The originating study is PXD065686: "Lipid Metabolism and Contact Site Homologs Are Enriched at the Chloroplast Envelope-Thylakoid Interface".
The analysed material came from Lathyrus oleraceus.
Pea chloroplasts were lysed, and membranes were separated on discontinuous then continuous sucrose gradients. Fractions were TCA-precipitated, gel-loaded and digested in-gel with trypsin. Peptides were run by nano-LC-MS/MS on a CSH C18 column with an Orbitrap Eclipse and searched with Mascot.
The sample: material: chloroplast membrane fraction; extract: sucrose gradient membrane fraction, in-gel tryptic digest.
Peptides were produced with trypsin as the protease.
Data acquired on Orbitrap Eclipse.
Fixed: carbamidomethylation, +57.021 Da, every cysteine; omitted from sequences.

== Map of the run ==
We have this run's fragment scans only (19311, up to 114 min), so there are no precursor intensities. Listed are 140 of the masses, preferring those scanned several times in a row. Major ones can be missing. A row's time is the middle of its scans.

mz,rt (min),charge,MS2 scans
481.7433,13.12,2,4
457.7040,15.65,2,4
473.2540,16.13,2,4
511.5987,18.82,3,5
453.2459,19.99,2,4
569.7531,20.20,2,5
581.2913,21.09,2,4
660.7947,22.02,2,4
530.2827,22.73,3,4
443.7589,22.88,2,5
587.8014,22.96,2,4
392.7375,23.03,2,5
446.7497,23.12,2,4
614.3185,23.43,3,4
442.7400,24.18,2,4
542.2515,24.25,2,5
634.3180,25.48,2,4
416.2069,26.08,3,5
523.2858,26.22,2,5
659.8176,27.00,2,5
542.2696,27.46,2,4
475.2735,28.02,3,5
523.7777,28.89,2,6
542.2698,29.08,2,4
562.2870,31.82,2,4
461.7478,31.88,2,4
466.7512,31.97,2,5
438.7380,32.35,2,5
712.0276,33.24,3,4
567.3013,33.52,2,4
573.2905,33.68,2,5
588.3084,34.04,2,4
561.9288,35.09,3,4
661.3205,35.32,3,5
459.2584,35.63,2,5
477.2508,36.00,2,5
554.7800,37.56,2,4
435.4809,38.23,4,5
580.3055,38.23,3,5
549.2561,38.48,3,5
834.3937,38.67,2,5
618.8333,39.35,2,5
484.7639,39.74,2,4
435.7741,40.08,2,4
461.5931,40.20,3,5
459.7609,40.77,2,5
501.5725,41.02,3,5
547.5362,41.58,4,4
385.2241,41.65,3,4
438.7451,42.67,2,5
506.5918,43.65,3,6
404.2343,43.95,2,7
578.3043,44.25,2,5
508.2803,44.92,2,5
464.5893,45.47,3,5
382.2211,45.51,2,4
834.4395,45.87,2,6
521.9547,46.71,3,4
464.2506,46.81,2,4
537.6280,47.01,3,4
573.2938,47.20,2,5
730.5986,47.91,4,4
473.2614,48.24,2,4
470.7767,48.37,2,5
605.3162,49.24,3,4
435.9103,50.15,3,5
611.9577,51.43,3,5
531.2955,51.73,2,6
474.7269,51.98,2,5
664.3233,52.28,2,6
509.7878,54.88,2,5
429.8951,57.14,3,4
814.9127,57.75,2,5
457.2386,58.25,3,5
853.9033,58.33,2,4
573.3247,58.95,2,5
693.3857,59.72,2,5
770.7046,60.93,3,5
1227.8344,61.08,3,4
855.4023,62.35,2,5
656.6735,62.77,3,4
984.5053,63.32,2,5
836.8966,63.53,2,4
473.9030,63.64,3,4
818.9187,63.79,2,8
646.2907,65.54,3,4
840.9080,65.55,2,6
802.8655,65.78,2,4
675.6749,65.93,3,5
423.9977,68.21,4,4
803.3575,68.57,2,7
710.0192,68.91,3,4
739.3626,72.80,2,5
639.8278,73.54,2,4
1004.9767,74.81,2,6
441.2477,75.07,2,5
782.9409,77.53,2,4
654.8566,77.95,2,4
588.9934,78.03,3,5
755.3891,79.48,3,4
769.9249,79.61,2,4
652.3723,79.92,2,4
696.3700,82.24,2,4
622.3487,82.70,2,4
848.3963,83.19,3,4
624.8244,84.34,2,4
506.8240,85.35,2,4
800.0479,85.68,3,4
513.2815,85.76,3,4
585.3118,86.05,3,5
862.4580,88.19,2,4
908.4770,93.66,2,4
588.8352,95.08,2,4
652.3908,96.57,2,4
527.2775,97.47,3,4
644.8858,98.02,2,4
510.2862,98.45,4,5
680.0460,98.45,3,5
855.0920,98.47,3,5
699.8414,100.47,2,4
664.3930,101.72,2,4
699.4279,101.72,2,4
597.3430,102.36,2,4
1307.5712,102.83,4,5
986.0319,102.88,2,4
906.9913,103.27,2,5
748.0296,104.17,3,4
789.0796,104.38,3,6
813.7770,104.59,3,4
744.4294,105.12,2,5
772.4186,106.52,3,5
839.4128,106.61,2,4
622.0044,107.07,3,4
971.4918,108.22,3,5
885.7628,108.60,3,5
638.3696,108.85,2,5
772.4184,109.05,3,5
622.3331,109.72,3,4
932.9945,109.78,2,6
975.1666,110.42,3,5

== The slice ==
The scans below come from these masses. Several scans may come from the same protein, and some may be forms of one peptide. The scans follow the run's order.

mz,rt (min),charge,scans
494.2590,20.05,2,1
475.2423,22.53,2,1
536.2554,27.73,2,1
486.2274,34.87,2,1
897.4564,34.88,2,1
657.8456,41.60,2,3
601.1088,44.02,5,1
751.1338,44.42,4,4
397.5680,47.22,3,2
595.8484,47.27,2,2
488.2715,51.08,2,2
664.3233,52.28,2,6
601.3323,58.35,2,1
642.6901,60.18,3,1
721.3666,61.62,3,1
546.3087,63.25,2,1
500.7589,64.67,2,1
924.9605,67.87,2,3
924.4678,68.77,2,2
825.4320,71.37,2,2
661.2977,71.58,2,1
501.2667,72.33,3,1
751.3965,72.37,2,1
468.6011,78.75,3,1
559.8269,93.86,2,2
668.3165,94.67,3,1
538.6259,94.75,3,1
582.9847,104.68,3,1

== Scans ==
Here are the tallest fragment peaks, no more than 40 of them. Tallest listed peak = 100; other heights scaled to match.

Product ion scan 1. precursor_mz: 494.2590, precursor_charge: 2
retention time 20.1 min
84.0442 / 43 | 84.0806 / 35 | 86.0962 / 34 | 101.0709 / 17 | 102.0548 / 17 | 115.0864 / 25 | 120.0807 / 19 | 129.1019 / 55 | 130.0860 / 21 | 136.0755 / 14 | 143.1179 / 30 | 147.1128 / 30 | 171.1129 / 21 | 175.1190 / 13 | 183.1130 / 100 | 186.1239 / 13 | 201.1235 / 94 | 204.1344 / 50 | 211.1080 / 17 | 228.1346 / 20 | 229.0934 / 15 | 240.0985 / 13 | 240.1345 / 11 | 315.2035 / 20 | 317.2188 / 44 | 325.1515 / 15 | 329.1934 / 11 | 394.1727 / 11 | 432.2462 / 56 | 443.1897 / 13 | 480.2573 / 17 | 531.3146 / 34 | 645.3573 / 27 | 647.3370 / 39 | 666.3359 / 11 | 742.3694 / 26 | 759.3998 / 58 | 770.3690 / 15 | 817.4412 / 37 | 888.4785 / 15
Best candidate: EVNNVDLGK 0.99
Source protein: DNA topoisomerase (KIW84_060918, A0A9D5A3F8)
Peak assignments:
84.0442: imm. E-H2O
84.0806: imm. K-NH3
86.0962: imm. L/I
102.0548: a(1)
129.1019: y(1)-H2O
130.0860: y(1)-NH3
143.1179: internal LG-CO
147.1128: y(1)
171.1129: internal LG
186.1239: y(2)-H2O
201.1235: a(2)
204.1344: y(2)
211.1080: b(2)-H2O
229.0934: internal NN
317.2188: y(3)
325.1515: b(3)-H2O
432.2462: y(4)
443.1897: internal NNVD
531.3146: y(5)
645.3573: y(6)
742.3694: y(7)-NH3
759.3998: y(7)

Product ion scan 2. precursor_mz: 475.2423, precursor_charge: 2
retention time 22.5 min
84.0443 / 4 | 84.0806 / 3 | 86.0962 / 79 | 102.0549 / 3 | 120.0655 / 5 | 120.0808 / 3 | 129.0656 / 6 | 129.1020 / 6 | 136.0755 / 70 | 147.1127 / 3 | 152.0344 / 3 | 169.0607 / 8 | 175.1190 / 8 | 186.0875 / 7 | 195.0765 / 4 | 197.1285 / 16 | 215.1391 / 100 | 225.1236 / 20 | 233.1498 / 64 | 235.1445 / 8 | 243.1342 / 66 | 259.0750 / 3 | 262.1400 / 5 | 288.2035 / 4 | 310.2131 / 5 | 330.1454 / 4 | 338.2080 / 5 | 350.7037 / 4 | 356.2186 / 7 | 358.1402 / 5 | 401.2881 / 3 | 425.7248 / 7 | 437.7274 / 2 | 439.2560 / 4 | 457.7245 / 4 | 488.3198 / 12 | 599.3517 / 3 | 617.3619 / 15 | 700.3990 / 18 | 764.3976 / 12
Best candidate: GQM[Oxidation]ESLLR 0.99
Source protein: Mitochondrial carnitine/acylcarnitine carrier-like protein (KIW84_043524, A0A9D4XIK2)
Peak assignments:
84.0443: imm. E-H2O
86.0962: imm. L/I
102.0549: imm. E
169.0607: b(2)-NH3
175.1190: y(1)
186.0875: b(2)
288.2035: y(2)
401.2881: y(3)
437.7274: y(7)-H2O++
488.3198: y(4)
599.3517: y(5)-H2O
617.3619: y(5)
700.3990: y(6)-CH4SO
764.3976: y(6)

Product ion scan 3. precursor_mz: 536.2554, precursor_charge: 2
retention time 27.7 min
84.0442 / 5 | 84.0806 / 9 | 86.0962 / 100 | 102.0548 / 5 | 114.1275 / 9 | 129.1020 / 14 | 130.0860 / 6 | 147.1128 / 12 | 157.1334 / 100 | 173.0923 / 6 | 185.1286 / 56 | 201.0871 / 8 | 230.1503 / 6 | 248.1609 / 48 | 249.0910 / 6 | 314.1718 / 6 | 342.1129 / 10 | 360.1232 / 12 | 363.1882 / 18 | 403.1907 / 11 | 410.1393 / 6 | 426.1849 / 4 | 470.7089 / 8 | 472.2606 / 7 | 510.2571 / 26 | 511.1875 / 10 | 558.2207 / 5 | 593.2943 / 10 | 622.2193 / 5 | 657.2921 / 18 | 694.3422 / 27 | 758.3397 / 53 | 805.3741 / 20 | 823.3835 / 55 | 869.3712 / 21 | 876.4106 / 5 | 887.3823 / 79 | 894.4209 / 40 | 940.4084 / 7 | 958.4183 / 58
Best candidate: LAETM[Oxidation]FDTK 0.99
Source protein: Protein kinase domain-containing protein (KIW84_041996, A0A9D4XA35)
Peak assignments:
84.0442: imm. E-H2O
84.0806: imm. K-NH3
86.0962: imm. L/I
102.0548: imm. E
129.1020: y(1)-H2O
130.0860: y(1)-NH3
147.1128: y(1)
157.1334: a(2)
173.0923: internal AE-CO
185.1286: b(2)
201.0871: internal AE
230.1503: y(2)-H2O
248.1609: y(2)
249.0910: internal TM[Oxidation]
314.1718: b(3)
363.1882: y(3)
410.1393: internal M[Oxidation]FD
470.7089: y(8)-H2O++
510.2571: y(4)
511.1875: internal TM[Oxidation]FD
593.2943: y(5)-CH4SO
657.2921: y(5)
694.3422: y(6)-CH4SO
758.3397: y(6)
823.3835: y(7)-CH4SO
869.3712: y(7)-H2O
887.3823: y(7)
894.4209: y(8)-CH4SO
940.4084: y(8)-H2O
958.4183: y(8)

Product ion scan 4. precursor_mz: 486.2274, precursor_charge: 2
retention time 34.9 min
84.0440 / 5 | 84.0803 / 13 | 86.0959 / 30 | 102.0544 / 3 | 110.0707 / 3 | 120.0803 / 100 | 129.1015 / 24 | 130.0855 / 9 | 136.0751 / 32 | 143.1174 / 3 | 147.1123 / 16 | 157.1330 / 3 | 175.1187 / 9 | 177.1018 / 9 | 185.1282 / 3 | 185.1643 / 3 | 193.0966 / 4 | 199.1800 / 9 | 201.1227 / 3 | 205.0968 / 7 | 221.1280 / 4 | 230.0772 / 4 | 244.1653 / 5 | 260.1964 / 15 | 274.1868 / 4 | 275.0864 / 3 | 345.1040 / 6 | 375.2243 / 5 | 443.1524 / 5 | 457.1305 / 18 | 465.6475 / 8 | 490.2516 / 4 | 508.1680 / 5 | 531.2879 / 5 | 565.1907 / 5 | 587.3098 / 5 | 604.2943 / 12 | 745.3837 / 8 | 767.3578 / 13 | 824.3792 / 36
Best candidate: FGYNDDIK 0.99
Source protein: Mitochondrial Rho GTPase (KIW84_064048, A0A9D5A853)
Peak assignments:
84.0803: imm. K-NH3
86.0959: imm. L/I
120.0803: imm. F
129.1015: y(1)-H2O
130.0855: y(1)-NH3
136.0751: imm. Y
147.1123: y(1)
177.1018: a(2)
205.0968: b(2)
230.0772: internal ND
260.1964: y(2)
345.1040: internal NDD
375.2243: y(3)
490.2516: y(4)
508.1680: internal YNDD
604.2943: y(5)
767.3578: y(6)
824.3792: y(7)

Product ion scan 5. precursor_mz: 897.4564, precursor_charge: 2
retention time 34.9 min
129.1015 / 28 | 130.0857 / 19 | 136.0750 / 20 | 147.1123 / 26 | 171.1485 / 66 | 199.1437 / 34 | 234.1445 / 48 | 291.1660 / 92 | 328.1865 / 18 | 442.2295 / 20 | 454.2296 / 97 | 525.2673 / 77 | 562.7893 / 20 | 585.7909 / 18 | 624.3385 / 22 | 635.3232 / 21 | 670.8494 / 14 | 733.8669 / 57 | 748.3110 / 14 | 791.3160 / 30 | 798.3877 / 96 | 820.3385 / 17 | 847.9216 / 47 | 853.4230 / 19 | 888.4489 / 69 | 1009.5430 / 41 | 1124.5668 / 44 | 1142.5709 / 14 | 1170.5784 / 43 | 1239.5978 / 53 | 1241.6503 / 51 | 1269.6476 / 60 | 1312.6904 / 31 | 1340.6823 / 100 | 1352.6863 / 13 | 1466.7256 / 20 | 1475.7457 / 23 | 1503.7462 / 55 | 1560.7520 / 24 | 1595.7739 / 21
Best candidate: VVENIDDRTQVAYGSK 0.99
Source protein: Sedoheptulose-1,7-bisphosphatase, chloroplastic (KIW84_053711, A0A9D4WVP7)
Peak assignments:
129.1015: y(1)-H2O
130.0857: y(1)-NH3
136.0750: imm. Y
147.1123: y(1)
171.1485: a(2)
199.1437: b(2)
234.1445: y(2)
291.1660: y(3)
328.1865: b(3)
442.2295: b(4)
454.2296: y(4)
525.2673: y(5)
562.7893: y(10)++
585.7909: b(10)++
624.3385: y(6)
635.3232: b(11)++
670.8494: b(12)++
733.8669: y(13)++
798.3877: y(14)++
847.9216: y(15)++
888.4489: prec-H2O++
1009.5430: y(9)
1124.5668: y(10)
1170.5784: b(10)
1239.5978: y(11)
1241.6503: a(11)
1269.6476: b(11)
1312.6904: a(12)
1340.6823: b(12)
1352.6863: y(12)
1466.7256: y(13)
1475.7457: a(13)
1503.7462: b(13)
1560.7520: b(14)
1595.7739: y(14)

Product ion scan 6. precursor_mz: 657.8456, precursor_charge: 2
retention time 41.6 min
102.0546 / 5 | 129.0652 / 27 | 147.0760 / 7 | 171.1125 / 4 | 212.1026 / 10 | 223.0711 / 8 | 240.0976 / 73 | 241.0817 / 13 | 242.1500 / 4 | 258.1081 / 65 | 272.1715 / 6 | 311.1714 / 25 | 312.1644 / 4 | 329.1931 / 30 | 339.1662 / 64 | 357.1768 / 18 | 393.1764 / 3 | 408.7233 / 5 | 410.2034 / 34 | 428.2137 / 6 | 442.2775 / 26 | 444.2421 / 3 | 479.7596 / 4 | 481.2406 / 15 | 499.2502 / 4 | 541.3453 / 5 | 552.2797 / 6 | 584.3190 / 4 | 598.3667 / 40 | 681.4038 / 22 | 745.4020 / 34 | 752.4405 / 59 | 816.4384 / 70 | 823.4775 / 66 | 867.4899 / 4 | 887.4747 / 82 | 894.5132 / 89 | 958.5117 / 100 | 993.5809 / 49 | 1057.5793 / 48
Best candidate: EQVAAAM[Oxidation]GVLGPR 0.99
Source protein: Sedoheptulose-1,7-bisphosphatase, chloroplastic (KIW84_053711, A0A9D4WVP7)
Peak assignments:
102.0546: a(1)
171.1125: internal VA
240.0976: b(2)-H2O
241.0817: b(2)-NH3
242.1500: internal VAA
258.1081: b(2)
272.1715: y(2)
312.1644: y(3)-NH3
329.1931: y(3)
339.1662: b(3)-H2O
357.1768: b(3)
408.7233: y(8)++
410.2034: b(4)-H2O
428.2137: b(4)
442.2775: y(4)
444.2421: y(9)++
479.7596: y(10)++
481.2406: b(5)-H2O
499.2502: b(5)
541.3453: y(5)
552.2797: b(6)-H2O
598.3667: y(6)
681.4038: y(7)-CH4SO
745.4020: y(7)
752.4405: y(8)-CH4SO
816.4384: y(8)
823.4775: y(9)-CH4SO
887.4747: y(9)
894.5132: y(10)-CH4SO
958.5117: y(10)
993.5809: y(11)-CH4SO
1057.5793: y(11)

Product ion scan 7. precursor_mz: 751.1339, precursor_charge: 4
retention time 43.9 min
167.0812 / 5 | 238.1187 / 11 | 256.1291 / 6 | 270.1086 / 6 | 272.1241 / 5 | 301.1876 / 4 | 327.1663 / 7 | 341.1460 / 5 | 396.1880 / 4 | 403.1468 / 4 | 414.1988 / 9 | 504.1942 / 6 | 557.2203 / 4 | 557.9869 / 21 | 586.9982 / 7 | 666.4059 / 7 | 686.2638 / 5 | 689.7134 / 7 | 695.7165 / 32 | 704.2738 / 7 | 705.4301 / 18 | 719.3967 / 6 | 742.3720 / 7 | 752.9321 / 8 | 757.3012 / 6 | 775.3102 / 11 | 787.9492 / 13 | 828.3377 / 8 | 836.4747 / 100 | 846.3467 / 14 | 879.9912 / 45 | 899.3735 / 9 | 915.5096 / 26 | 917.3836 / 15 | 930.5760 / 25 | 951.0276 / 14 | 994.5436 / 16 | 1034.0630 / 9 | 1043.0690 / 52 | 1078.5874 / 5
Best candidate: ASEDTAEAAAPSAASPAGDTATKPKPPPIGPK 0.99
Source protein: Uncharacterized protein (KIW84_061780, A0A9D4W584)
Peak assignments:
238.1187: internal APS-H2O
256.1291: internal APS
270.1086: b(3)-H2O
272.1241: internal AEA
301.1876: y(3)
327.1663: internal AAPS
341.1460: internal PAGD
403.1468: b(4)
414.1988: internal PSAAS
504.1942: b(5)
557.2203: b(6)-H2O
557.9869: y(17)+++
586.9982: y(18)+++
666.4059: y(13)++
686.2638: b(7)-H2O
695.7165: y(22)+++
704.2738: b(7)
705.4301: y(7)
719.3967: y(23)+++
757.3012: b(8)-H2O
775.3102: b(8)
787.9492: y(16)++
828.3377: b(9)-H2O
836.4747: y(17)++
846.3467: b(9)
879.9912: y(18)++
899.3735: b(10)-H2O
915.5096: y(19)++
917.3836: b(10)
930.5760: y(9)
951.0276: y(20)++
994.5436: y(21)++
1034.0630: y(22)-H2O++
1043.0690: y(22)++
1078.5874: y(23)++

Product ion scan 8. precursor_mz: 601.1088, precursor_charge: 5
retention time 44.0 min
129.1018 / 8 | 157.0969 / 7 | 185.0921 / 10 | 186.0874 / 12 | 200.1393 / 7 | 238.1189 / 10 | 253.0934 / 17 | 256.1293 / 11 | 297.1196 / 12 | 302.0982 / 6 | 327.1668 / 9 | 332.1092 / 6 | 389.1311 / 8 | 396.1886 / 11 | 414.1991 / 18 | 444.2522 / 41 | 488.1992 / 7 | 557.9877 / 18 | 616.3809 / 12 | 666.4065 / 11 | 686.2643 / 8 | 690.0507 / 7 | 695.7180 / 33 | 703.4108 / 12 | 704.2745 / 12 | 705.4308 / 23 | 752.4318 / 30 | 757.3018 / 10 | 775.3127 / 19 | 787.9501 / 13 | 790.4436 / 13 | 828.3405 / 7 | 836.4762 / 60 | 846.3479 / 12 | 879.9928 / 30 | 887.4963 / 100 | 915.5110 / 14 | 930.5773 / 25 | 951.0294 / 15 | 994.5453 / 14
Same neutral mass as scan 7, at another charge and at about the same time. Shared peaks include scan 7's y(16)++, y(17)++, y(17)+++, y(18)++, y(19)++, y(20)++, y(21)++ and y(22)+++.
Best candidate: ASEDTAEAAAPSAASPAGDTATKPKPPPIGPK 0.90
Source protein: Uncharacterized protein (KIW84_061780, A0A9D4W584)
Peak assignments:
129.1018: y(1)-H2O
157.0969: internal PS-CO
185.0921: internal PS
238.1189: internal APS-H2O
256.1293: internal APS
327.1668: internal AAPS
332.1092: internal SED
414.1991: internal PSAAS
557.9877: y(17)+++
666.4065: y(13)++
686.2643: b(7)-H2O
695.7180: y(22)+++
704.2745: b(7)
705.4308: y(7)
752.4318: y(15)++
757.3018: b(8)-H2O
775.3127: b(8)
787.9501: y(16)++
828.3405: b(9)-H2O
836.4762: y(17)++
846.3479: b(9)
879.9928: y(18)++
915.5110: y(19)++
930.5773: y(9)
951.0294: y(20)++
994.5453: y(21)++

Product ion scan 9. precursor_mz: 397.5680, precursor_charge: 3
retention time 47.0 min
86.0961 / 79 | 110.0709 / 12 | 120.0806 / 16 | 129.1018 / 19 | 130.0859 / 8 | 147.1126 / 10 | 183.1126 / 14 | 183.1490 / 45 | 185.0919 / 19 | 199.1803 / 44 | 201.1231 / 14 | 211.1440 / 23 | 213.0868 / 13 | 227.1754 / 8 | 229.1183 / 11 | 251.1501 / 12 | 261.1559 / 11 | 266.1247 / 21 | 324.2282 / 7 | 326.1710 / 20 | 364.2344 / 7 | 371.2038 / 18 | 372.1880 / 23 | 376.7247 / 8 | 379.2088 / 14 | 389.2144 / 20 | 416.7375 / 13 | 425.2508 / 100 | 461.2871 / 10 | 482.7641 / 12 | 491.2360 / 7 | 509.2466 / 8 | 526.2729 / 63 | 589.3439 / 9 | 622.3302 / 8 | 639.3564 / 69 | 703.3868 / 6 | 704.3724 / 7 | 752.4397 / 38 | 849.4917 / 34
Best candidate: ILDPLLHQNK 0.99
Source protein: Protein RETICULATA-RELATED 4 (KIW84_074924, A0A9D5A168)
Peak assignments:
86.0961: imm. L/I
110.0709: imm. H
129.1018: y(1)-H2O
130.0859: y(1)-NH3
147.1126: y(1)
183.1490: internal PL-CO
185.0919: internal DP-CO
199.1803: a(2)
201.1231: internal LD-CO
211.1440: internal PL
213.0868: internal DP
227.1754: b(2)
229.1183: internal LD
251.1501: internal LH
261.1559: y(2)
266.1247: internal HQ
324.2282: internal PLL
326.1710: internal LDP
364.2344: internal LLH
371.2038: y(3)-H2O
372.1880: y(3)-NH3
376.7247: y(6)++
379.2088: internal LHQ
389.2144: y(3)
416.7375: y(7)-NH3++
425.2508: y(7)++
461.2871: internal PLLH
482.7641: y(8)++
509.2466: y(4)-NH3
526.2729: y(4)
589.3439: internal PLLHQ
622.3302: y(5)-NH3
639.3564: y(5)
703.3868: internal PLLHQN
752.4397: y(6)
849.4917: y(7)

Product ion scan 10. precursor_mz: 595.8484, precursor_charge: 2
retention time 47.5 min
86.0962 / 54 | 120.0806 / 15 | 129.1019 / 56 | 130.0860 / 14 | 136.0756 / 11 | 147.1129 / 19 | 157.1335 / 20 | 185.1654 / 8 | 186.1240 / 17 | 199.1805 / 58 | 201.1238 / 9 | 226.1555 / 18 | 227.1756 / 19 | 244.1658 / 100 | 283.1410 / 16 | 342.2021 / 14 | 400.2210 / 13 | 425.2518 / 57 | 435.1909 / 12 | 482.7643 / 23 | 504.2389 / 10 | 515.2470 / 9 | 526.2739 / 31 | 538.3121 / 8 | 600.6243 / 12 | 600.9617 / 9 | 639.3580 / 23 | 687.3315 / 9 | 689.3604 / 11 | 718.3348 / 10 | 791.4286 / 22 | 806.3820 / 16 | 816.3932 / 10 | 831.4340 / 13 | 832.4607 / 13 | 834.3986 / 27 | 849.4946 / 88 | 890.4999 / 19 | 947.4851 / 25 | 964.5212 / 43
Same neutral mass as scan 9, at another charge and at about the same time. Shared peaks include scan 9's b(2), y(1), y(4), y(5), y(7), y(7)++ and y(8)++.
Best candidate: ILDPLLHQNK 0.99
Source protein: Protein RETICULATA-RELATED 4 (KIW84_074924, A0A9D5A168)
Peak assignments:
86.0962: imm. L/I
129.1019: y(1)-H2O
130.0860: y(1)-NH3
147.1129: y(1)
199.1805: a(2)
227.1756: b(2)
342.2021: b(3)
425.2518: y(7)++
482.7643: y(8)++
526.2739: y(4)
639.3580: y(5)
832.4607: y(7)-NH3
849.4946: y(7)
964.5212: y(8)

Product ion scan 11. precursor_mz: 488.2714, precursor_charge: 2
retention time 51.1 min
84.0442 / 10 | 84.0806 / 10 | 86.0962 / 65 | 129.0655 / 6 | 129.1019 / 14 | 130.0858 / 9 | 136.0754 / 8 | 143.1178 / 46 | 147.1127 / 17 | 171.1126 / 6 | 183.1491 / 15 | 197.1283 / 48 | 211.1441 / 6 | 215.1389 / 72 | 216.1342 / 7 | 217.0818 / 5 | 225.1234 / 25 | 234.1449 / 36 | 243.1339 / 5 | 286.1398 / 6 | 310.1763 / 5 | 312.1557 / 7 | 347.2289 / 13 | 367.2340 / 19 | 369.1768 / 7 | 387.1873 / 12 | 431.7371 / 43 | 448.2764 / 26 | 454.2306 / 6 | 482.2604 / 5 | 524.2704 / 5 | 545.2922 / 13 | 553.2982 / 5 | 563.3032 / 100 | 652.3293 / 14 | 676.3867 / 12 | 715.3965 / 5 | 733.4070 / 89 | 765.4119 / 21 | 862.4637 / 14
Best candidate: ELGIDTLSK 0.99
Source protein: Protein kinase domain-containing protein (KIW84_041996, A0A9D4XA35)
Peak assignments:
84.0442: imm. E-H2O
84.0806: imm. K-NH3
86.0962: imm. L/I
129.1019: y(1)-H2O
130.0858: y(1)-NH3
143.1178: internal LG-CO
147.1127: y(1)
171.1126: internal LG
215.1389: a(2)
216.1342: y(2)-H2O
217.0818: internal DT
225.1234: b(2)-H2O
234.1449: y(2)
243.1339: b(2)
286.1398: internal GID
347.2289: y(3)
387.1873: internal GIDT
448.2764: y(4)
545.2922: y(5)-H2O
563.3032: y(5)
676.3867: y(6)
715.3965: y(7)-H2O
733.4070: y(7)

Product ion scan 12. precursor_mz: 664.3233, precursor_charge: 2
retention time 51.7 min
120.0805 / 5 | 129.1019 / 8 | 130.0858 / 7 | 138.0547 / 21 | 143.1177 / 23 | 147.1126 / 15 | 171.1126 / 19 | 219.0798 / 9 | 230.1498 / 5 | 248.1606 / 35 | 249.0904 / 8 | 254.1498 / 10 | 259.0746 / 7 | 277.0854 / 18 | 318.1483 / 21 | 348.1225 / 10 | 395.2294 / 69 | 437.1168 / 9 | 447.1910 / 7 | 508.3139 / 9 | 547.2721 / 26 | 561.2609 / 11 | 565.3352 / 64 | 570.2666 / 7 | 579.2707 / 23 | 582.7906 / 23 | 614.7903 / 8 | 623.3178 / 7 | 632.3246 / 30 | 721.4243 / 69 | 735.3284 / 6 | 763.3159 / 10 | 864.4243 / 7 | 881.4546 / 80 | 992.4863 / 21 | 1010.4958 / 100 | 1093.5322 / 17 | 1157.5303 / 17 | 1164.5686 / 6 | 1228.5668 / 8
Best candidate: VAM[Oxidation]ECGVGIFTK 0.99
Source protein: Protein RETICULATA-RELATED 4 (KIW84_074924, A0A9D5A168)
Peak assignments:
120.0805: imm. F
129.1019: y(1)-H2O
130.0858: y(1)-NH3
143.1177: a(2)
147.1126: y(1)
171.1126: b(2)
219.0798: internal AM[Oxidation]
230.1498: y(2)-H2O
248.1606: y(2)
249.0904: internal M[Oxidation]E-CO
254.1498: b(3)-CH4SO
259.0746: internal M[Oxidation]E-H2O
277.0854: internal M[Oxidation]E
318.1483: b(3)
348.1225: internal AM[Oxidation]E
395.2294: y(3)
437.1168: internal M[Oxidation]EC
447.1910: b(4)
508.3139: y(4)
547.2721: y(10)-CH4SO++
565.3352: y(5)
570.2666: y(10)-H2O++
579.2707: y(10)++
582.7906: y(11)-CH4SO++
614.7903: y(11)++
632.3246: prec-CH4SO++
721.4243: y(7)
763.3159: b(7)
864.4243: y(8)-NH3
881.4546: y(8)
992.4863: y(9)-H2O
1010.4958: y(9)
1093.5322: y(10)-CH4SO
1157.5303: y(10)
1164.5686: y(11)-CH4SO
1228.5668: y(11)

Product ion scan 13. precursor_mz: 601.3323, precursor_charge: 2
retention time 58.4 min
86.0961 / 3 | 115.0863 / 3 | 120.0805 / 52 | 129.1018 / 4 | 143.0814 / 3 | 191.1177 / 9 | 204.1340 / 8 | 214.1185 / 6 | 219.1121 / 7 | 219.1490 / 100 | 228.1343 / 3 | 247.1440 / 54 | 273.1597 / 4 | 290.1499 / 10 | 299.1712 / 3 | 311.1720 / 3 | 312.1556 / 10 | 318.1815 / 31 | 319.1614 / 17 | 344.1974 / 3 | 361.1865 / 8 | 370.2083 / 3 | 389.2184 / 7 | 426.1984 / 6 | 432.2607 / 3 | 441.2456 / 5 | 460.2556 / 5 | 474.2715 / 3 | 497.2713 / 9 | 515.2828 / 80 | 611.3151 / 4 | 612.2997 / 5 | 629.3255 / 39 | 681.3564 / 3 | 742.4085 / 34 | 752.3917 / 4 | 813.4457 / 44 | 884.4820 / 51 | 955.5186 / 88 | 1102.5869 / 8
Best candidate: VFAAALNPVDGK 0.99
Source protein: Enoyl reductase (ER) domain-containing protein (KIW84_043701, A0A9D4XEI3)
Peak assignments:
86.0961: imm. L/I
115.0863: internal AA-CO
120.0805: imm. F
129.1018: y(1)-H2O
143.0814: internal AA
191.1177: internal FA-CO
204.1340: y(2)
214.1185: internal AAA
219.1121: internal FA
219.1490: a(2)
228.1343: internal LN
247.1440: b(2)
290.1499: internal FAA
299.1712: internal ALN
311.1720: internal NPV
312.1556: internal PVD
318.1815: b(3)
319.1614: y(3)
361.1865: internal FAAA
370.2083: internal AALN
389.2184: b(4)
426.1984: internal NPVD
432.2607: a(5)
460.2556: b(5)
497.2713: y(5)-H2O
515.2828: y(5)
611.3151: y(6)-H2O
612.2997: y(6)-NH3
629.3255: y(6)
742.4085: y(7)
813.4457: y(8)
884.4820: y(9)
955.5186: y(10)
1102.5869: y(11)

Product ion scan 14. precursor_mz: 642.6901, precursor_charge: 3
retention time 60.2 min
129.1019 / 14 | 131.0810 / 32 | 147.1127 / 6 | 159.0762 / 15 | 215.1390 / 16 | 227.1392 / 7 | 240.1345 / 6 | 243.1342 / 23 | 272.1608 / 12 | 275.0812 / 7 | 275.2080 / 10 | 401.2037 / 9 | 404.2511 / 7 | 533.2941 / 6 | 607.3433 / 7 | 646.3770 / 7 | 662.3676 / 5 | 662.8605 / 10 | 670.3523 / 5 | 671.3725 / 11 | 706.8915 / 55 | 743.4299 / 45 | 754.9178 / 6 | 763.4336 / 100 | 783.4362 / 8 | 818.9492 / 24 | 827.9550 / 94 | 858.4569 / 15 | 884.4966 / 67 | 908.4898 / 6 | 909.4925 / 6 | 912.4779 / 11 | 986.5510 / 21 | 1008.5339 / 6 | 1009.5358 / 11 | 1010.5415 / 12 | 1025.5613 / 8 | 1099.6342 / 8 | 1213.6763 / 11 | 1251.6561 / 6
Best candidate: SALELAQNIKDPIEEKK 0.99
Source protein: Protein FLUORESCENT IN BLUE LIGHT, chloroplastic (KIW84_045689, A0A9D5AX20)
Peak assignments:
129.1019: y(1)-H2O
131.0810: a(2)
147.1127: y(1)
159.0762: b(2)
215.1390: internal LE-CO
243.1342: internal LE
272.1608: b(3)
275.2080: y(2)
401.2037: b(4)
404.2511: y(3)
533.2941: y(4)
607.3433: y(10)++
646.3770: y(5)
662.3676: y(11)-H2O++
662.8605: y(11)-NH3++
671.3725: y(11)++
706.8915: y(12)++
743.4299: y(6)
754.9178: y(13)-NH3++
763.4336: y(13)++
818.9492: y(14)-H2O++
827.9550: y(14)++
858.4569: y(7)
884.4966: y(15)++
986.5510: y(8)
1099.6342: y(9)
1213.6763: y(10)

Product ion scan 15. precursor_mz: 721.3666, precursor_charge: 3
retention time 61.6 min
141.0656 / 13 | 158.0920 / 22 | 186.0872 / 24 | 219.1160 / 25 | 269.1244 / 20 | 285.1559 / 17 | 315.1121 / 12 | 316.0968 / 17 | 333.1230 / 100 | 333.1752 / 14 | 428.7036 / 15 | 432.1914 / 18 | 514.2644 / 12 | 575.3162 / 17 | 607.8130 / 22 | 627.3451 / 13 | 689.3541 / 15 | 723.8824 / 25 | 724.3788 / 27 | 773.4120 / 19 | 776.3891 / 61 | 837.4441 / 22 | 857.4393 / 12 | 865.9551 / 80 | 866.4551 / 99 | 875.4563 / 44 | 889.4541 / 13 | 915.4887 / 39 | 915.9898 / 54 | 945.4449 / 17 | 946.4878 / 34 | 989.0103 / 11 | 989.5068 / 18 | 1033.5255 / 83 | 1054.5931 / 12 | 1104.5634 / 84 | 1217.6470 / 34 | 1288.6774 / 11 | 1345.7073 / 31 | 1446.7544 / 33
Best candidate: NAM[Oxidation]VGGAVTGALASAVSNNKADK 0.99
Source protein: Outer envelope pore protein 16 (KIW84_057846, A0A9D4X498)
Peak assignments:
158.0920: a(2)
186.0872: b(2)
269.1244: b(3)-CH4SO
285.1559: internal VGGA
315.1121: b(3)-H2O
316.0968: b(3)-NH3
333.1230: b(3)
333.1752: y(3)
432.1914: b(4)
575.3162: y(5)
689.3541: y(6)
723.8824: y(15)++
724.3788: y(15)++ iso1
773.4120: y(16)++
776.3891: y(7)
837.4441: y(18)++
857.4393: y(8)-H2O
865.9551: y(19)++
866.4551: y(19)++ iso1
875.4563: y(8)
915.4887: y(20)++
915.9898: y(20)++ iso1
945.4449: b(11)
946.4878: y(9)
989.0103: y(21)++
989.5068: y(21)++ iso1
1033.5255: y(10)
1104.5634: y(11)
1217.6470: y(12)
1288.6774: y(13)
1345.7073: y(14)
1446.7544: y(15)

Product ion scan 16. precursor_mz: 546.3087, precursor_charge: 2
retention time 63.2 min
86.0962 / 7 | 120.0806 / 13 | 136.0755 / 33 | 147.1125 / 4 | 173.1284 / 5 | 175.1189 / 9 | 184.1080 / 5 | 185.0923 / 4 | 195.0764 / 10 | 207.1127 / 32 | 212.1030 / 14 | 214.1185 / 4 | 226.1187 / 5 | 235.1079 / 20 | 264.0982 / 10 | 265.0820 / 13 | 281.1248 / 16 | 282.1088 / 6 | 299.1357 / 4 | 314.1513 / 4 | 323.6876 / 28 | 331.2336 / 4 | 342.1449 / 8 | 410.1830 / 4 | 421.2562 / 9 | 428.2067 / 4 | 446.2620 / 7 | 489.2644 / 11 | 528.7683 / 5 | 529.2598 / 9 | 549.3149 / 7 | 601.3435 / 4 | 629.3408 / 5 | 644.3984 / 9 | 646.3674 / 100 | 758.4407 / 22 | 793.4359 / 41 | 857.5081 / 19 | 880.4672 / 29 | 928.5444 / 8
Best candidate: YAVNVVDLAK 0.99
Source protein: Mitochondrial Rho GTPase (KIW84_064048, A0A9D5A853)
Peak assignments:
86.0962: imm. L/I
136.0755: imm. Y
147.1125: y(1)
207.1127: a(2)
214.1185: internal VN
235.1079: b(2)
331.2336: y(3)
446.2620: y(4)
644.3984: y(6)
758.4407: y(7)
857.5081: y(8)
928.5444: y(9)
Further peaks fit a co-eluting peptide: NPSFPQFVR, charge 2, m/z 546.29; its peaks: y(1) 175.1189, b(2) 212.1030, b(3) 299.1357, y(3) 421.2562, y(4) 549.3149, y(5) 646.3674, y(6) 793.4359, y(7) 880.4672

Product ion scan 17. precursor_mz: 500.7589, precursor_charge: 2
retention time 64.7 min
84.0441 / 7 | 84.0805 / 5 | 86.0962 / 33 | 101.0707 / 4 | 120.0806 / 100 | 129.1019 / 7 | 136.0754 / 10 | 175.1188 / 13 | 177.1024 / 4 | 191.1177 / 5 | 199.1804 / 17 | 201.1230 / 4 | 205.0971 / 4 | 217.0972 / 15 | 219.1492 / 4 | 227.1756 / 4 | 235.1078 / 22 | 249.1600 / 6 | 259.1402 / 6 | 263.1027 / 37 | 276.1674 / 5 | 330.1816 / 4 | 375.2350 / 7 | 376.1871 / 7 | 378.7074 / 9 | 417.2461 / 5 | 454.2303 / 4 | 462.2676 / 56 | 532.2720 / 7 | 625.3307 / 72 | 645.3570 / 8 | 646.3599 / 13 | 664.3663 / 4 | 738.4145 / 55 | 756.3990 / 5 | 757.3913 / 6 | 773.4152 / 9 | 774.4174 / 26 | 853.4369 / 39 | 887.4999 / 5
Best candidate: FDLYSVTR 0.99
Source protein: Protein kinase domain-containing protein (KIW84_041996, A0A9D4XA35)
Peak assignments:
86.0962: imm. L/I
120.0806: imm. F
136.0754: imm. Y
175.1188: y(1)
201.1230: internal VT
235.1078: a(2)
259.1402: y(2)-NH3
263.1027: b(2)
276.1674: y(2)
375.2350: y(3)
376.1871: b(3)
462.2676: y(4)
625.3307: y(5)
738.4145: y(6)
853.4369: y(7)
Further peaks fit a co-eluting peptide: LLQLDIER, charge 2, m/z 500.30; its peaks: b(2) 227.1756, y(3) 417.2461, y(4) 532.2720, y(5) 645.3570, y(6) 773.4152

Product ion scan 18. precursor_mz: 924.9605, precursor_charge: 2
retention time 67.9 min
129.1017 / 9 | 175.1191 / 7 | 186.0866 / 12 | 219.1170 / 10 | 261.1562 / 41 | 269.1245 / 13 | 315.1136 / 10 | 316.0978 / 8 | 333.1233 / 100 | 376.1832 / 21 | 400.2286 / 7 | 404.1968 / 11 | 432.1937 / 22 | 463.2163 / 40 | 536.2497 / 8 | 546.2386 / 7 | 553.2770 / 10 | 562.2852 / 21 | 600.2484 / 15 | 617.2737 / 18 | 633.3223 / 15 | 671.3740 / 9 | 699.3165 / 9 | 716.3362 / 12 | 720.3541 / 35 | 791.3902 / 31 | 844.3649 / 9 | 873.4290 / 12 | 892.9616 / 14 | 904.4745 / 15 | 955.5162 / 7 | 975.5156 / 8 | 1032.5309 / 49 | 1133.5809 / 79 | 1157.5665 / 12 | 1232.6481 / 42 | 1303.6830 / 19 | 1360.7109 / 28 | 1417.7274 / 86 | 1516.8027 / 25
Against scan 15, this peptide measures about 313.17 Da lighter. The peaks in common include that scan's b(2), b(3) and b(4). Shifted by that mass: that scan's y(6) to 376.1832 (y(3) here), y(7) to 463.2163 (y(4) here), y(8) to 562.2852 (y(5) here), y(9) to 633.3223 (y(6) here), y(10) to 720.3541 (y(7) here).
Best candidate: NAM[Oxidation]VGGAVTGALASAVSN[Deamidated]NK 0.95
Source protein: Outer envelope pore protein 16 (KIW84_057846, A0A9D4X498)
Peak assignments:
129.1017: y(1)-H2O
186.0866: b(2)
261.1562: y(2)
269.1245: b(3)-CH4SO
315.1136: b(3)-H2O
316.0978: b(3)-NH3
333.1233: b(3)
376.1832: y(3)
404.1968: a(4)
432.1937: b(4)
463.2163: y(4)
546.2386: b(6)
553.2770: b(7)-CH4SO
562.2852: y(5)
600.2484: b(7)-NH3
617.2737: b(7)
633.3223: y(6)
699.3165: b(8)-NH3
716.3362: b(8)
720.3541: y(7)
791.3902: y(8)
892.9616: prec-CH4SO++
904.4745: y(9)
975.5156: y(10)
1032.5309: y(11)
1133.5809: y(12)
1232.6481: y(13)
1303.6830: y(14)
1360.7109: y(15)
1417.7274: y(16)
1516.8027: y(17)

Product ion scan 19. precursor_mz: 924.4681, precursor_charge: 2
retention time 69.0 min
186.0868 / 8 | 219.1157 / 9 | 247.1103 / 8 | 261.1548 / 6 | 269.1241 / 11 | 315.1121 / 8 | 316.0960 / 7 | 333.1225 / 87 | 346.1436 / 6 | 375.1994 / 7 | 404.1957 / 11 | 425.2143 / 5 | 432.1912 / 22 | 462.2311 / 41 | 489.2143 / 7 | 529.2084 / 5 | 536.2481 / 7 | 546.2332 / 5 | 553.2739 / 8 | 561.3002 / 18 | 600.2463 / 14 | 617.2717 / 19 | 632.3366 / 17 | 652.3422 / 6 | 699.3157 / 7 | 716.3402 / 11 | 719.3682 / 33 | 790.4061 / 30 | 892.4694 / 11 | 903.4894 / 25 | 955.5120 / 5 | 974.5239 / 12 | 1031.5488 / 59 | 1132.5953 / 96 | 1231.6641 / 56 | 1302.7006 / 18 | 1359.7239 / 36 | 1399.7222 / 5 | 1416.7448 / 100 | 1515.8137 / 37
Relative to scan 18, the neutral mass is about 0.98 Da lighter. The peaks in common include that scan's b(2), b(3), b(4), b(6), b(7), b(8) and y(2). Moved by the same mass: scan 18's y(3) to 375.1994, y(4) to 462.2311, y(5) to 561.3002, y(6) to 632.3366, y(7) to 719.3682.
Best candidate: NAM[Oxidation]VGGAVTGALASAVSNNK 0.99
Source protein: Outer envelope pore protein 16 (KIW84_057846, A0A9D4X498)
Peak assignments:
186.0868: b(2)
219.1157: internal M[Oxidation]V-CO
247.1103: internal M[Oxidation]V
261.1548: y(2)
269.1241: b(3)-CH4SO
315.1121: b(3)-H2O
316.0960: b(3)-NH3
333.1225: b(3)
375.1994: y(3)
404.1957: a(4)
425.2143: b(5)-CH4SO
432.1912: b(4)
462.2311: y(4)
489.2143: b(5)
529.2084: b(6)-NH3
546.2332: b(6)
553.2739: b(7)-CH4SO
561.3002: y(5)
600.2463: b(7)-NH3
617.2717: b(7)
632.3366: y(6)
652.3422: b(8)-CH4SO
699.3157: b(8)-NH3
716.3402: b(8)
719.3682: y(7)
790.4061: y(8)
892.4694: prec-CH4SO++
903.4894: y(9)
974.5239: y(10)
1031.5488: y(11)
1132.5953: y(12)
1231.6641: y(13)
1302.7006: y(14)
1359.7239: y(15)
1399.7222: y(16)-NH3
1416.7448: y(16)
1515.8137: y(17)

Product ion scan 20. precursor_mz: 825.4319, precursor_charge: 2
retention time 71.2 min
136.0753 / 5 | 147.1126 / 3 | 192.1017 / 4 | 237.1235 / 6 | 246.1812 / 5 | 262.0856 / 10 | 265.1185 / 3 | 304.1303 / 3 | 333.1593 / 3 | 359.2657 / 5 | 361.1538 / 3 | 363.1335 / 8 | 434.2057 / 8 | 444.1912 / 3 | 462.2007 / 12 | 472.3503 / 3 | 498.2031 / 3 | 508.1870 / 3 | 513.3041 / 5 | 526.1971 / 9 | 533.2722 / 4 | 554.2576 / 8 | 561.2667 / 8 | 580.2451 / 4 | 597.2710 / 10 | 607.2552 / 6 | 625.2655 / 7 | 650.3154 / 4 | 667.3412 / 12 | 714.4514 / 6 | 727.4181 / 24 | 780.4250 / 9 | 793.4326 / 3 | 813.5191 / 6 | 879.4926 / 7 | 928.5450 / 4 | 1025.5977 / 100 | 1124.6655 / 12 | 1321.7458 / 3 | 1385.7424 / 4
Best candidate: YTGGM[Oxidation]VPDVNQIIVK 0.99
Source protein: Sedoheptulose-1,7-bisphosphatase, chloroplastic (KIW84_053711, A0A9D4WVP7)
Peak assignments:
136.0753: imm. Y
147.1126: y(1)
237.1235: a(2)
246.1812: y(2)
262.0856: internal GGM[Oxidation]
265.1185: b(2)
304.1303: b(3)-H2O
359.2657: y(3)
361.1538: b(4)-H2O
363.1335: internal TGGM[Oxidation]
462.2007: b(5)-CH4SO
472.3503: y(4)
498.2031: a(5)
508.1870: b(5)-H2O
513.3041: y(9)++
526.1971: b(5)
554.2576: internal PDVNQ
561.2667: b(6)-CH4SO
597.2710: a(6)
607.2552: b(6)-H2O
625.2655: b(6)
667.3412: internal PDVNQI
714.4514: y(6)
793.4326: prec-CH4SO++
813.5191: y(7)
928.5450: y(8)
1025.5977: y(9)
1124.6655: y(10)
1321.7458: y(13)-CH4SO
1385.7424: y(13)

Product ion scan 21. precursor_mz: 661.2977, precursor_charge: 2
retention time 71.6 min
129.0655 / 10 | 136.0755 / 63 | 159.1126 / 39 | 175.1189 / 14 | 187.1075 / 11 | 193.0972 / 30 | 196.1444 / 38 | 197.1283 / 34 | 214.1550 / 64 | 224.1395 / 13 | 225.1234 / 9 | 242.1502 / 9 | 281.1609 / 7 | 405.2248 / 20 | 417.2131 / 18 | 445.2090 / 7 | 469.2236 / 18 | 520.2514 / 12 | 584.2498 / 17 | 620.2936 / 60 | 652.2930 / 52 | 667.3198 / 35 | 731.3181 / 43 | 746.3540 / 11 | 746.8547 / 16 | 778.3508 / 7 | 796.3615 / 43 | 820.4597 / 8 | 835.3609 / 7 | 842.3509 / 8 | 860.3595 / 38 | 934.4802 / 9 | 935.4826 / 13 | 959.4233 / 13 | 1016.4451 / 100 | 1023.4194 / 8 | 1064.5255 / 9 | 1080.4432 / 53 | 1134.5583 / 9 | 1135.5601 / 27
Best candidate: QIGYEFDFM[Oxidation]R 0.99
Source protein: Protein kinase domain-containing protein (KIW84_041996, A0A9D4XA35)
Peak assignments:
136.0755: imm. Y
175.1189: y(1)
214.1550: a(2)
224.1395: b(2)-H2O
225.1234: b(2)-NH3
242.1502: b(2)
281.1609: b(3)-H2O
405.2248: y(3)-CH4SO
445.2090: b(4)-NH3
469.2236: y(3)
520.2514: y(4)-CH4SO
584.2498: y(4)
652.2930: prec-H2O++
667.3198: y(5)-CH4SO
731.3181: y(5)
796.3615: y(6)-CH4SO
835.3609: b(7)-H2O
842.3509: y(6)-H2O
860.3595: y(6)
959.4233: y(7)-CH4SO
1016.4451: y(8)-CH4SO
1023.4194: y(7)
1080.4432: y(8)

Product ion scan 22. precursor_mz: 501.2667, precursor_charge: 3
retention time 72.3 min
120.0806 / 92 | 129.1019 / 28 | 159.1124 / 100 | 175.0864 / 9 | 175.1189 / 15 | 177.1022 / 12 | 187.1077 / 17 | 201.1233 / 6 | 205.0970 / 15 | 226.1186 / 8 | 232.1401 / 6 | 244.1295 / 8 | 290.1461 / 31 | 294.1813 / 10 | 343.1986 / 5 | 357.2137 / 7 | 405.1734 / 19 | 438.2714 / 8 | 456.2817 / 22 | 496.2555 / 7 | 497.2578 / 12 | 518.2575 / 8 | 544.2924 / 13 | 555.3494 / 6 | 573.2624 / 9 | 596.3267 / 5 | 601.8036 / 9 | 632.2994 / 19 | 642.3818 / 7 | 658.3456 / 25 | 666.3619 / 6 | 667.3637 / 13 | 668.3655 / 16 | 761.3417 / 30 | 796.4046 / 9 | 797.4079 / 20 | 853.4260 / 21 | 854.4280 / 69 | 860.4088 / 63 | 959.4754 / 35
Best candidate: SVLDKVVENIDDR 0.99
Source protein: Sedoheptulose-1,7-bisphosphatase, chloroplastic (KIW84_053711, A0A9D4WVP7)
Peak assignments:
159.1124: a(2)
175.1189: y(1)
187.1077: b(2)
244.1295: internal DK
290.1461: y(2)
343.1986: internal DKV
357.2137: internal LDK
405.1734: y(3)
456.2817: internal VLDK
518.2575: y(4)
544.2924: y(9)++
601.8036: y(10)++
632.2994: y(5)
642.3818: b(6)
658.3456: y(11)++
761.3417: y(6)
860.4088: y(7)
959.4754: y(8)

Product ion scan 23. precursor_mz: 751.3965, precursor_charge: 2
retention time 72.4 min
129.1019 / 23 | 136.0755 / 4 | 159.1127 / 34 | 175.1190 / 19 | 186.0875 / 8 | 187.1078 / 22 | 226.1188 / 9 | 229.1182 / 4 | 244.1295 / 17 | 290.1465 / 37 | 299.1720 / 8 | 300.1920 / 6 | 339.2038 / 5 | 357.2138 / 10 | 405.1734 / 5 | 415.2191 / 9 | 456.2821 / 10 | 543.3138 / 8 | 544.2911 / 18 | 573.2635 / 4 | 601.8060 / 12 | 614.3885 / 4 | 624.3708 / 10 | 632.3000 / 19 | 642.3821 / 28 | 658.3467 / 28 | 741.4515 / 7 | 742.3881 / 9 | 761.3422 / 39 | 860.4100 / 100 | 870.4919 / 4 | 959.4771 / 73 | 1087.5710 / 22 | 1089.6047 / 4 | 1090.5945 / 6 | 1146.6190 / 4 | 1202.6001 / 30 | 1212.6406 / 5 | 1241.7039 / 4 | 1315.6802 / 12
The same neutral mass as scan 22, at another charge and at about the same time. Shared peaks include that scan's y(3), y(5), y(6), y(7), y(8), y(9)++, y(10)++ and y(11)++.
Best candidate: SVLDKVVENIDDR 0.99
Source protein: Sedoheptulose-1,7-bisphosphatase, chloroplastic (KIW84_053711, A0A9D4WVP7)
Peak assignments:
159.1127: a(2)
175.1190: y(1)
187.1078: b(2)
229.1182: internal LD
244.1295: internal DK
290.1465: y(2)
300.1920: b(3)
357.2138: internal LDK
405.1734: y(3)
415.2191: b(4)
456.2821: internal VLDK
543.3138: b(5)
544.2911: y(9)++
601.8060: y(10)++
614.3885: a(6)
624.3708: b(6)-H2O
632.3000: y(5)
642.3821: b(6)
658.3467: y(11)++
741.4515: b(7)
742.3881: prec-H2O++
761.3422: y(6)
860.4100: y(7)
870.4919: b(8)
959.4771: y(8)
1087.5710: y(9)
1202.6001: y(10)
1212.6406: b(11)
1315.6802: y(11)

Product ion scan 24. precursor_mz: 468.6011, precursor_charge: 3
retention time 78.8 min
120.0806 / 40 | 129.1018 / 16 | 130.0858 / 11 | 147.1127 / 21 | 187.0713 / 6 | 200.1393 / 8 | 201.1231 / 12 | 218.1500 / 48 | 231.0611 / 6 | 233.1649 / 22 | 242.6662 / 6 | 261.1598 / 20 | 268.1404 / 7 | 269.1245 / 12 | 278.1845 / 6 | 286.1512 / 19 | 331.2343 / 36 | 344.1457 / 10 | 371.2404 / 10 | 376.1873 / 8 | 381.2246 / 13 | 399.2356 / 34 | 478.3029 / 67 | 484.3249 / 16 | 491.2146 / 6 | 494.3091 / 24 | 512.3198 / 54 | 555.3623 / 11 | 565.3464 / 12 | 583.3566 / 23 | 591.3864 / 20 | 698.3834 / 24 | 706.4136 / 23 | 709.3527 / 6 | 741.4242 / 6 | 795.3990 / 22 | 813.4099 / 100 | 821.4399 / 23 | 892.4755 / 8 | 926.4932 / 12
Best candidate: ERLLADDLFLAK 0.99
Source protein: Protein RETICULATA-RELATED 4 (KIW84_074924, A0A9D5A168)
Peak assignments:
120.0806: imm. F
129.1018: y(1)-H2O
130.0858: y(1)-NH3
147.1127: y(1)
187.0713: internal AD
200.1393: y(2)-H2O
201.1231: y(2)-NH3
218.1500: y(2)
231.0611: internal DD
233.1649: internal LF-CO
261.1598: internal LF
268.1404: b(2)-H2O
269.1245: b(2)-NH3
286.1512: b(2)
331.2343: y(3)
344.1457: internal DDL
371.2404: a(3)
376.1873: internal DLF
381.2246: b(3)-H2O
399.2356: b(3)
478.3029: y(4)
484.3249: a(4)
491.2146: internal DDLF
494.3091: b(4)-H2O
512.3198: b(4)
555.3623: a(5)
565.3464: b(5)-H2O
583.3566: b(5)
591.3864: y(5)
698.3834: b(6)
706.4136: y(6)
795.3990: b(7)-H2O
813.4099: b(7)
821.4399: y(7)
892.4755: y(8)
926.4932: b(8)

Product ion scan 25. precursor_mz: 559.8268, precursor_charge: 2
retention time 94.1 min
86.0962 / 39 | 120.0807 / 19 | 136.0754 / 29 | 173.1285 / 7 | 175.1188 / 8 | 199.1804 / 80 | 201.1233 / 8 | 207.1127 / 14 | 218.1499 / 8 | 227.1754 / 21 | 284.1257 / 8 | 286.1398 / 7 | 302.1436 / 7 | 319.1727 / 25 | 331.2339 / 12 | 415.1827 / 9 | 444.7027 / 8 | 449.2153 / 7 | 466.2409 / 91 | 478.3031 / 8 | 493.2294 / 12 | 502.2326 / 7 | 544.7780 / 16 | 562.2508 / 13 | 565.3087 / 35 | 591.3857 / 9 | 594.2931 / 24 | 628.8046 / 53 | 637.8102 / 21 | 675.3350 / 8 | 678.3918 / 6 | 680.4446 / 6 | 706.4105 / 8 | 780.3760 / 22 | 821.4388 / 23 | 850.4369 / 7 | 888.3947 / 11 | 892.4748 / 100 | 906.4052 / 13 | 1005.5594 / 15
Compared with scan 24, the neutral mass is about 285.14 Da lighter. Recurring here: that scan's y(2), y(3), y(4), y(5), y(6), y(7) and y(8). Shifted by that mass: that scan's b(4) to 227.1754 (b(2) here).
Best candidate: LLADDLFLAK 0.99
Source protein: Protein RETICULATA-RELATED 4 (KIW84_074924, A0A9D5A168)
Peak assignments:
86.0962: imm. L/I
120.0807: imm. F
199.1804: a(2)
201.1233: y(2)-NH3
218.1499: y(2)
227.1754: b(2)
331.2339: y(3)
415.1827: internal LADD
478.3031: y(4)
591.3857: y(5)
706.4105: y(6)
821.4388: y(7)
892.4748: y(8)
1005.5594: y(9)
Further peaks fit a co-eluting peptide: DSVVHGHSSPLASLGDLVFGSR, charge 4, m/z 560.04; its peaks: y(1) 175.1188, y(3) 319.1727, y(4) 466.2409, y(5) 565.3087, y(6) 678.3918, y(8) 850.4369, b(9) 906.4052

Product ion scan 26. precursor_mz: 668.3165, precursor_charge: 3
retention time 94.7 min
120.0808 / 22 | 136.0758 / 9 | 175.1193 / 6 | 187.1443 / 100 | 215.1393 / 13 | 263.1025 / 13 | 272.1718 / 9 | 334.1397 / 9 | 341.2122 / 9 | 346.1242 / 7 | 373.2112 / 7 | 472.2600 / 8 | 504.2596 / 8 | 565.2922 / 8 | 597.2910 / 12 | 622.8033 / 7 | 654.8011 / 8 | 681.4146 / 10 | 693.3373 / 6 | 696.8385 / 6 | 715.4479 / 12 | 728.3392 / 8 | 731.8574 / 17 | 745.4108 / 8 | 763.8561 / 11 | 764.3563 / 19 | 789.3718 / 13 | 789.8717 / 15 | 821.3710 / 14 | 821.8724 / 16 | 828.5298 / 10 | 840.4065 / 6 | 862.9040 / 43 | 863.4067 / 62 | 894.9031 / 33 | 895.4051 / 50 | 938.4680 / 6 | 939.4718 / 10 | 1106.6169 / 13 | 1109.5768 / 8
Best candidate: TIFDAFDADFDGM[Oxidation]LRPR 0.99
Source protein: Mitochondrial Rho GTPase (KIW84_064048, A0A9D5A853)
Peak assignments:
120.0808: imm. F
175.1193: y(1)
187.1443: a(2)
215.1393: b(2)
263.1025: internal FD
272.1718: y(2)
334.1397: internal FDA
341.2122: y(6)-CH4SO++
373.2112: y(6)++
472.2600: y(8)-CH4SO++
504.2596: y(8)++
565.2922: y(10)-CH4SO++
597.2910: y(10)++
622.8033: y(11)-CH4SO++
654.8011: y(11)++
681.4146: y(6)-CH4SO
728.3392: y(12)++
731.8574: y(13)-CH4SO++
745.4108: y(6)
763.8561: y(13)++
764.3563: y(13)++ iso1
789.3718: y(14)-CH4SO++
789.8717: y(14)-CH4SO++ iso1
821.3710: y(14)++
821.8724: y(14)++ iso1
862.9040: y(15)-CH4SO++
863.4067: y(15)-CH4SO++ iso1
894.9031: y(15)++
895.4051: y(15)++ iso1

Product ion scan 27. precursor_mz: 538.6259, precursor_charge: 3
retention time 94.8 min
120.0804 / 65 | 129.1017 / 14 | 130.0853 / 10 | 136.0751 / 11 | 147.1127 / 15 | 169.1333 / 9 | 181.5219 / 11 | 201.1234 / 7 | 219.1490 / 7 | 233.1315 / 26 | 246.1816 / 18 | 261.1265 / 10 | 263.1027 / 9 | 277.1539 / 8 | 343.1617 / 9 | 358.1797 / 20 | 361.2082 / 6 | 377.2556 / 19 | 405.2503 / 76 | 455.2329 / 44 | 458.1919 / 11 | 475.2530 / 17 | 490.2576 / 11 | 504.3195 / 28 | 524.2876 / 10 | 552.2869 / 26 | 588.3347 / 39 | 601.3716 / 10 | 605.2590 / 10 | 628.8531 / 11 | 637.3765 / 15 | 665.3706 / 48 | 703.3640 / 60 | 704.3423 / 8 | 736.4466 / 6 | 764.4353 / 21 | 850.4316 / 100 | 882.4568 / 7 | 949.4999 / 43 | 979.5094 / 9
Best candidate: M[Oxidation]LPPPIVFDLNDVK 0.99
Source protein: Protein kinase domain-containing protein (KIW84_041996, A0A9D4XA35)
Peak assignments:
120.0804: imm. F
129.1017: y(1)-H2O
130.0853: y(1)-NH3
147.1127: y(1)
233.1315: a(2)
246.1816: y(2)
261.1265: b(2)
263.1027: internal FD
343.1617: internal DLN
358.1797: b(3)
361.2082: y(3)
405.2503: internal LPPP
455.2329: b(4)
458.1919: internal DLND
475.2530: y(4)
504.3195: internal PPPIV
524.2876: a(5)
552.2869: b(5)
588.3347: y(5)
601.3716: b(6)-CH4SO
628.8531: y(11)++
637.3765: a(6)
665.3706: b(6)
703.3640: y(6)
736.4466: a(7)
764.4353: b(7)
850.4316: y(7)
949.4999: y(8)

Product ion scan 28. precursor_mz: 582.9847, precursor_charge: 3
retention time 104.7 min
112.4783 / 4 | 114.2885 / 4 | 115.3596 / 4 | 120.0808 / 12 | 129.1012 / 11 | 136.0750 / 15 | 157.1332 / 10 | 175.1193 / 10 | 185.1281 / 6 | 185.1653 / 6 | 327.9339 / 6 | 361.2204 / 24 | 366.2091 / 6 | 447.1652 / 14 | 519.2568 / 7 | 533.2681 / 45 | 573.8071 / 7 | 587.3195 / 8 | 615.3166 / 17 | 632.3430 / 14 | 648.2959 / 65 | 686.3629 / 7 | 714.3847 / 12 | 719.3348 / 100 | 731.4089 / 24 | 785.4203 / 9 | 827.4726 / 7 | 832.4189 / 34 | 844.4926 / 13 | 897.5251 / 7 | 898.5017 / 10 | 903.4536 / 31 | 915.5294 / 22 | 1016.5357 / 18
Best candidate: LGYANLVLAIADGDSVR 0.99
Source protein: Protein kinase domain-containing protein (KIW84_041996, A0A9D4XA35)
Peak assignments:
136.0750: imm. Y
157.1332: internal LA-CO
175.1193: y(1)
185.1281: internal LA
361.2204: y(3)
519.2568: b(5)
533.2681: y(5)
615.3166: b(6)-NH3
632.3430: b(6)
648.2959: y(6)
714.3847: b(7)-NH3
719.3348: y(7)
731.4089: b(7)
827.4726: b(8)-NH3
832.4189: y(8)
844.4926: b(8)
897.5251: b(9)-H2O
898.5017: b(9)-NH3
903.4536: y(9)
915.5294: b(9)
1016.5357: y(10)

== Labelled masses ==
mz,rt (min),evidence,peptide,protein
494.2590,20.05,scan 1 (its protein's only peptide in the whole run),EVNNVDLGK,DNA topoisomerase (A0A9D5A3F8) (rests on one peptide)
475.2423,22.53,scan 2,GQM[Oxidation]ESLLR,Mitochondrial carnitine/acylcarnitine carrier-like protein (A0A9D4XIK2)
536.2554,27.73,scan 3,LAETM[Oxidation]FDTK,Protein kinase domain-containing protein (A0A9D4XA35)
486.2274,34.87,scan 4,FGYNDDIK,Mitochondrial Rho GTPase (A0A9D5A853)
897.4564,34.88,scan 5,VVENIDDRTQVAYGSK,"Sedoheptulose-1,7-bisphosphatase, chloroplastic (A0A9D4WVP7)"
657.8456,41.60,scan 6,EQVAAAM[Oxidation]GVLGPR,"Sedoheptulose-1,7-bisphosphatase, chloroplastic (A0A9D4WVP7)"
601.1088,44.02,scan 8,ASEDTAEAAAPSAASPAGDTATKPKPPPIGPK,Uncharacterized protein (A0A9D4W584)
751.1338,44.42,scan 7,ASEDTAEAAAPSAASPAGDTATKPKPPPIGPK,Uncharacterized protein (A0A9D4W584)
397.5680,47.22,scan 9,ILDPLLHQNK,Protein RETICULATA-RELATED 4 (A0A9D5A168)
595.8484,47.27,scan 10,ILDPLLHQNK,Protein RETICULATA-RELATED 4 (A0A9D5A168)
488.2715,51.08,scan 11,ELGIDTLSK,Protein kinase domain-containing protein (A0A9D4XA35)
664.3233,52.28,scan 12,VAM[Oxidation]ECGVGIFTK,Protein RETICULATA-RELATED 4 (A0A9D5A168)
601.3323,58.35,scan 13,VFAAALNPVDGK,Enoyl reductase (ER) domain-containing protein (A0A9D4XEI3)
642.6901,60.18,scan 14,SALELAQNIKDPIEEKK,"Protein FLUORESCENT IN BLUE LIGHT, chloroplastic (A0A9D5AX20)"
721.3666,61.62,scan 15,NAM[Oxidation]VGGAVTGALASAVSNNKADK,Outer envelope pore protein 16 (A0A9D4X498)
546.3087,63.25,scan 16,YAVNVVDLAK,Mitochondrial Rho GTPase (A0A9D5A853)
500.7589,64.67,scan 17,FDLYSVTR,Protein kinase domain-containing protein (A0A9D4XA35)
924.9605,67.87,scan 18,NAM[Oxidation]VGGAVTGALASAVSN[Deamidated]NK,Outer envelope pore protein 16 (A0A9D4X498)
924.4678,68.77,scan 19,NAM[Oxidation]VGGAVTGALASAVSNNK,Outer envelope pore protein 16 (A0A9D4X498)
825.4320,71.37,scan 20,YTGGM[Oxidation]VPDVNQIIVK,"Sedoheptulose-1,7-bisphosphatase, chloroplastic (A0A9D4WVP7)"
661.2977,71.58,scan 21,QIGYEFDFM[Oxidation]R,Protein kinase domain-containing protein (A0A9D4XA35)
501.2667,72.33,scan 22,SVLDKVVENIDDR,"Sedoheptulose-1,7-bisphosphatase, chloroplastic (A0A9D4WVP7)"
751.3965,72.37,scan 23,SVLDKVVENIDDR,"Sedoheptulose-1,7-bisphosphatase, chloroplastic (A0A9D4WVP7)"
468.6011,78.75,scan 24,ERLLADDLFLAK,Protein RETICULATA-RELATED 4 (A0A9D5A168)
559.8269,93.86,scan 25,LLADDLFLAK,Protein RETICULATA-RELATED 4 (A0A9D5A168)
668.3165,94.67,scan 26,TIFDAFDADFDGM[Oxidation]LRPR,Mitochondrial Rho GTPase (A0A9D5A853)
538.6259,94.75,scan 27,M[Oxidation]LPPPIVFDLNDVK,Protein kinase domain-containing protein (A0A9D4XA35)
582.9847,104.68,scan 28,LGYANLVLAIADGDSVR,Protein kinase domain-containing protein (A0A9D4XA35)

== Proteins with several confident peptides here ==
- Scans 3, 11, 17, 21, 27 and 28: 6 peptides of Protein kinase domain-containing protein (KIW84_041996, A0A9D4XA35). These scans cover residues 1-14, 197-204, 209-218, 342-358, 365-373 and 384-392 of its 484 residues.
- Scans 4, 16 and 26: 3 peptides of Mitochondrial Rho GTPase (KIW84_064048, A0A9D5A853). These scans cover residues 287-294, 323-339 and 463-472 of its 646 residues.
- Scans 5, 6, 20, 22 and 23: 4 peptides of Sedoheptulose-1,7-bisphosphatase, chloroplastic (KIW84_053711, A0A9D4WVP7). These scans cover residues 203-215, 284-298 and 341-361 of its 387 residues.
- Scans 9, 10, 12, 24 and 25: 4 peptides of Protein RETICULATA-RELATED 4 (KIW84_074924, A0A9D5A168). These scans cover residues 153-176 and 335-344 of its 380 residues.
- Scans 15, 18 and 19: 2 peptides of Outer envelope pore protein 16 (KIW84_057846, A0A9D4X498). These scans cover residues 102-124 of its 146 residues.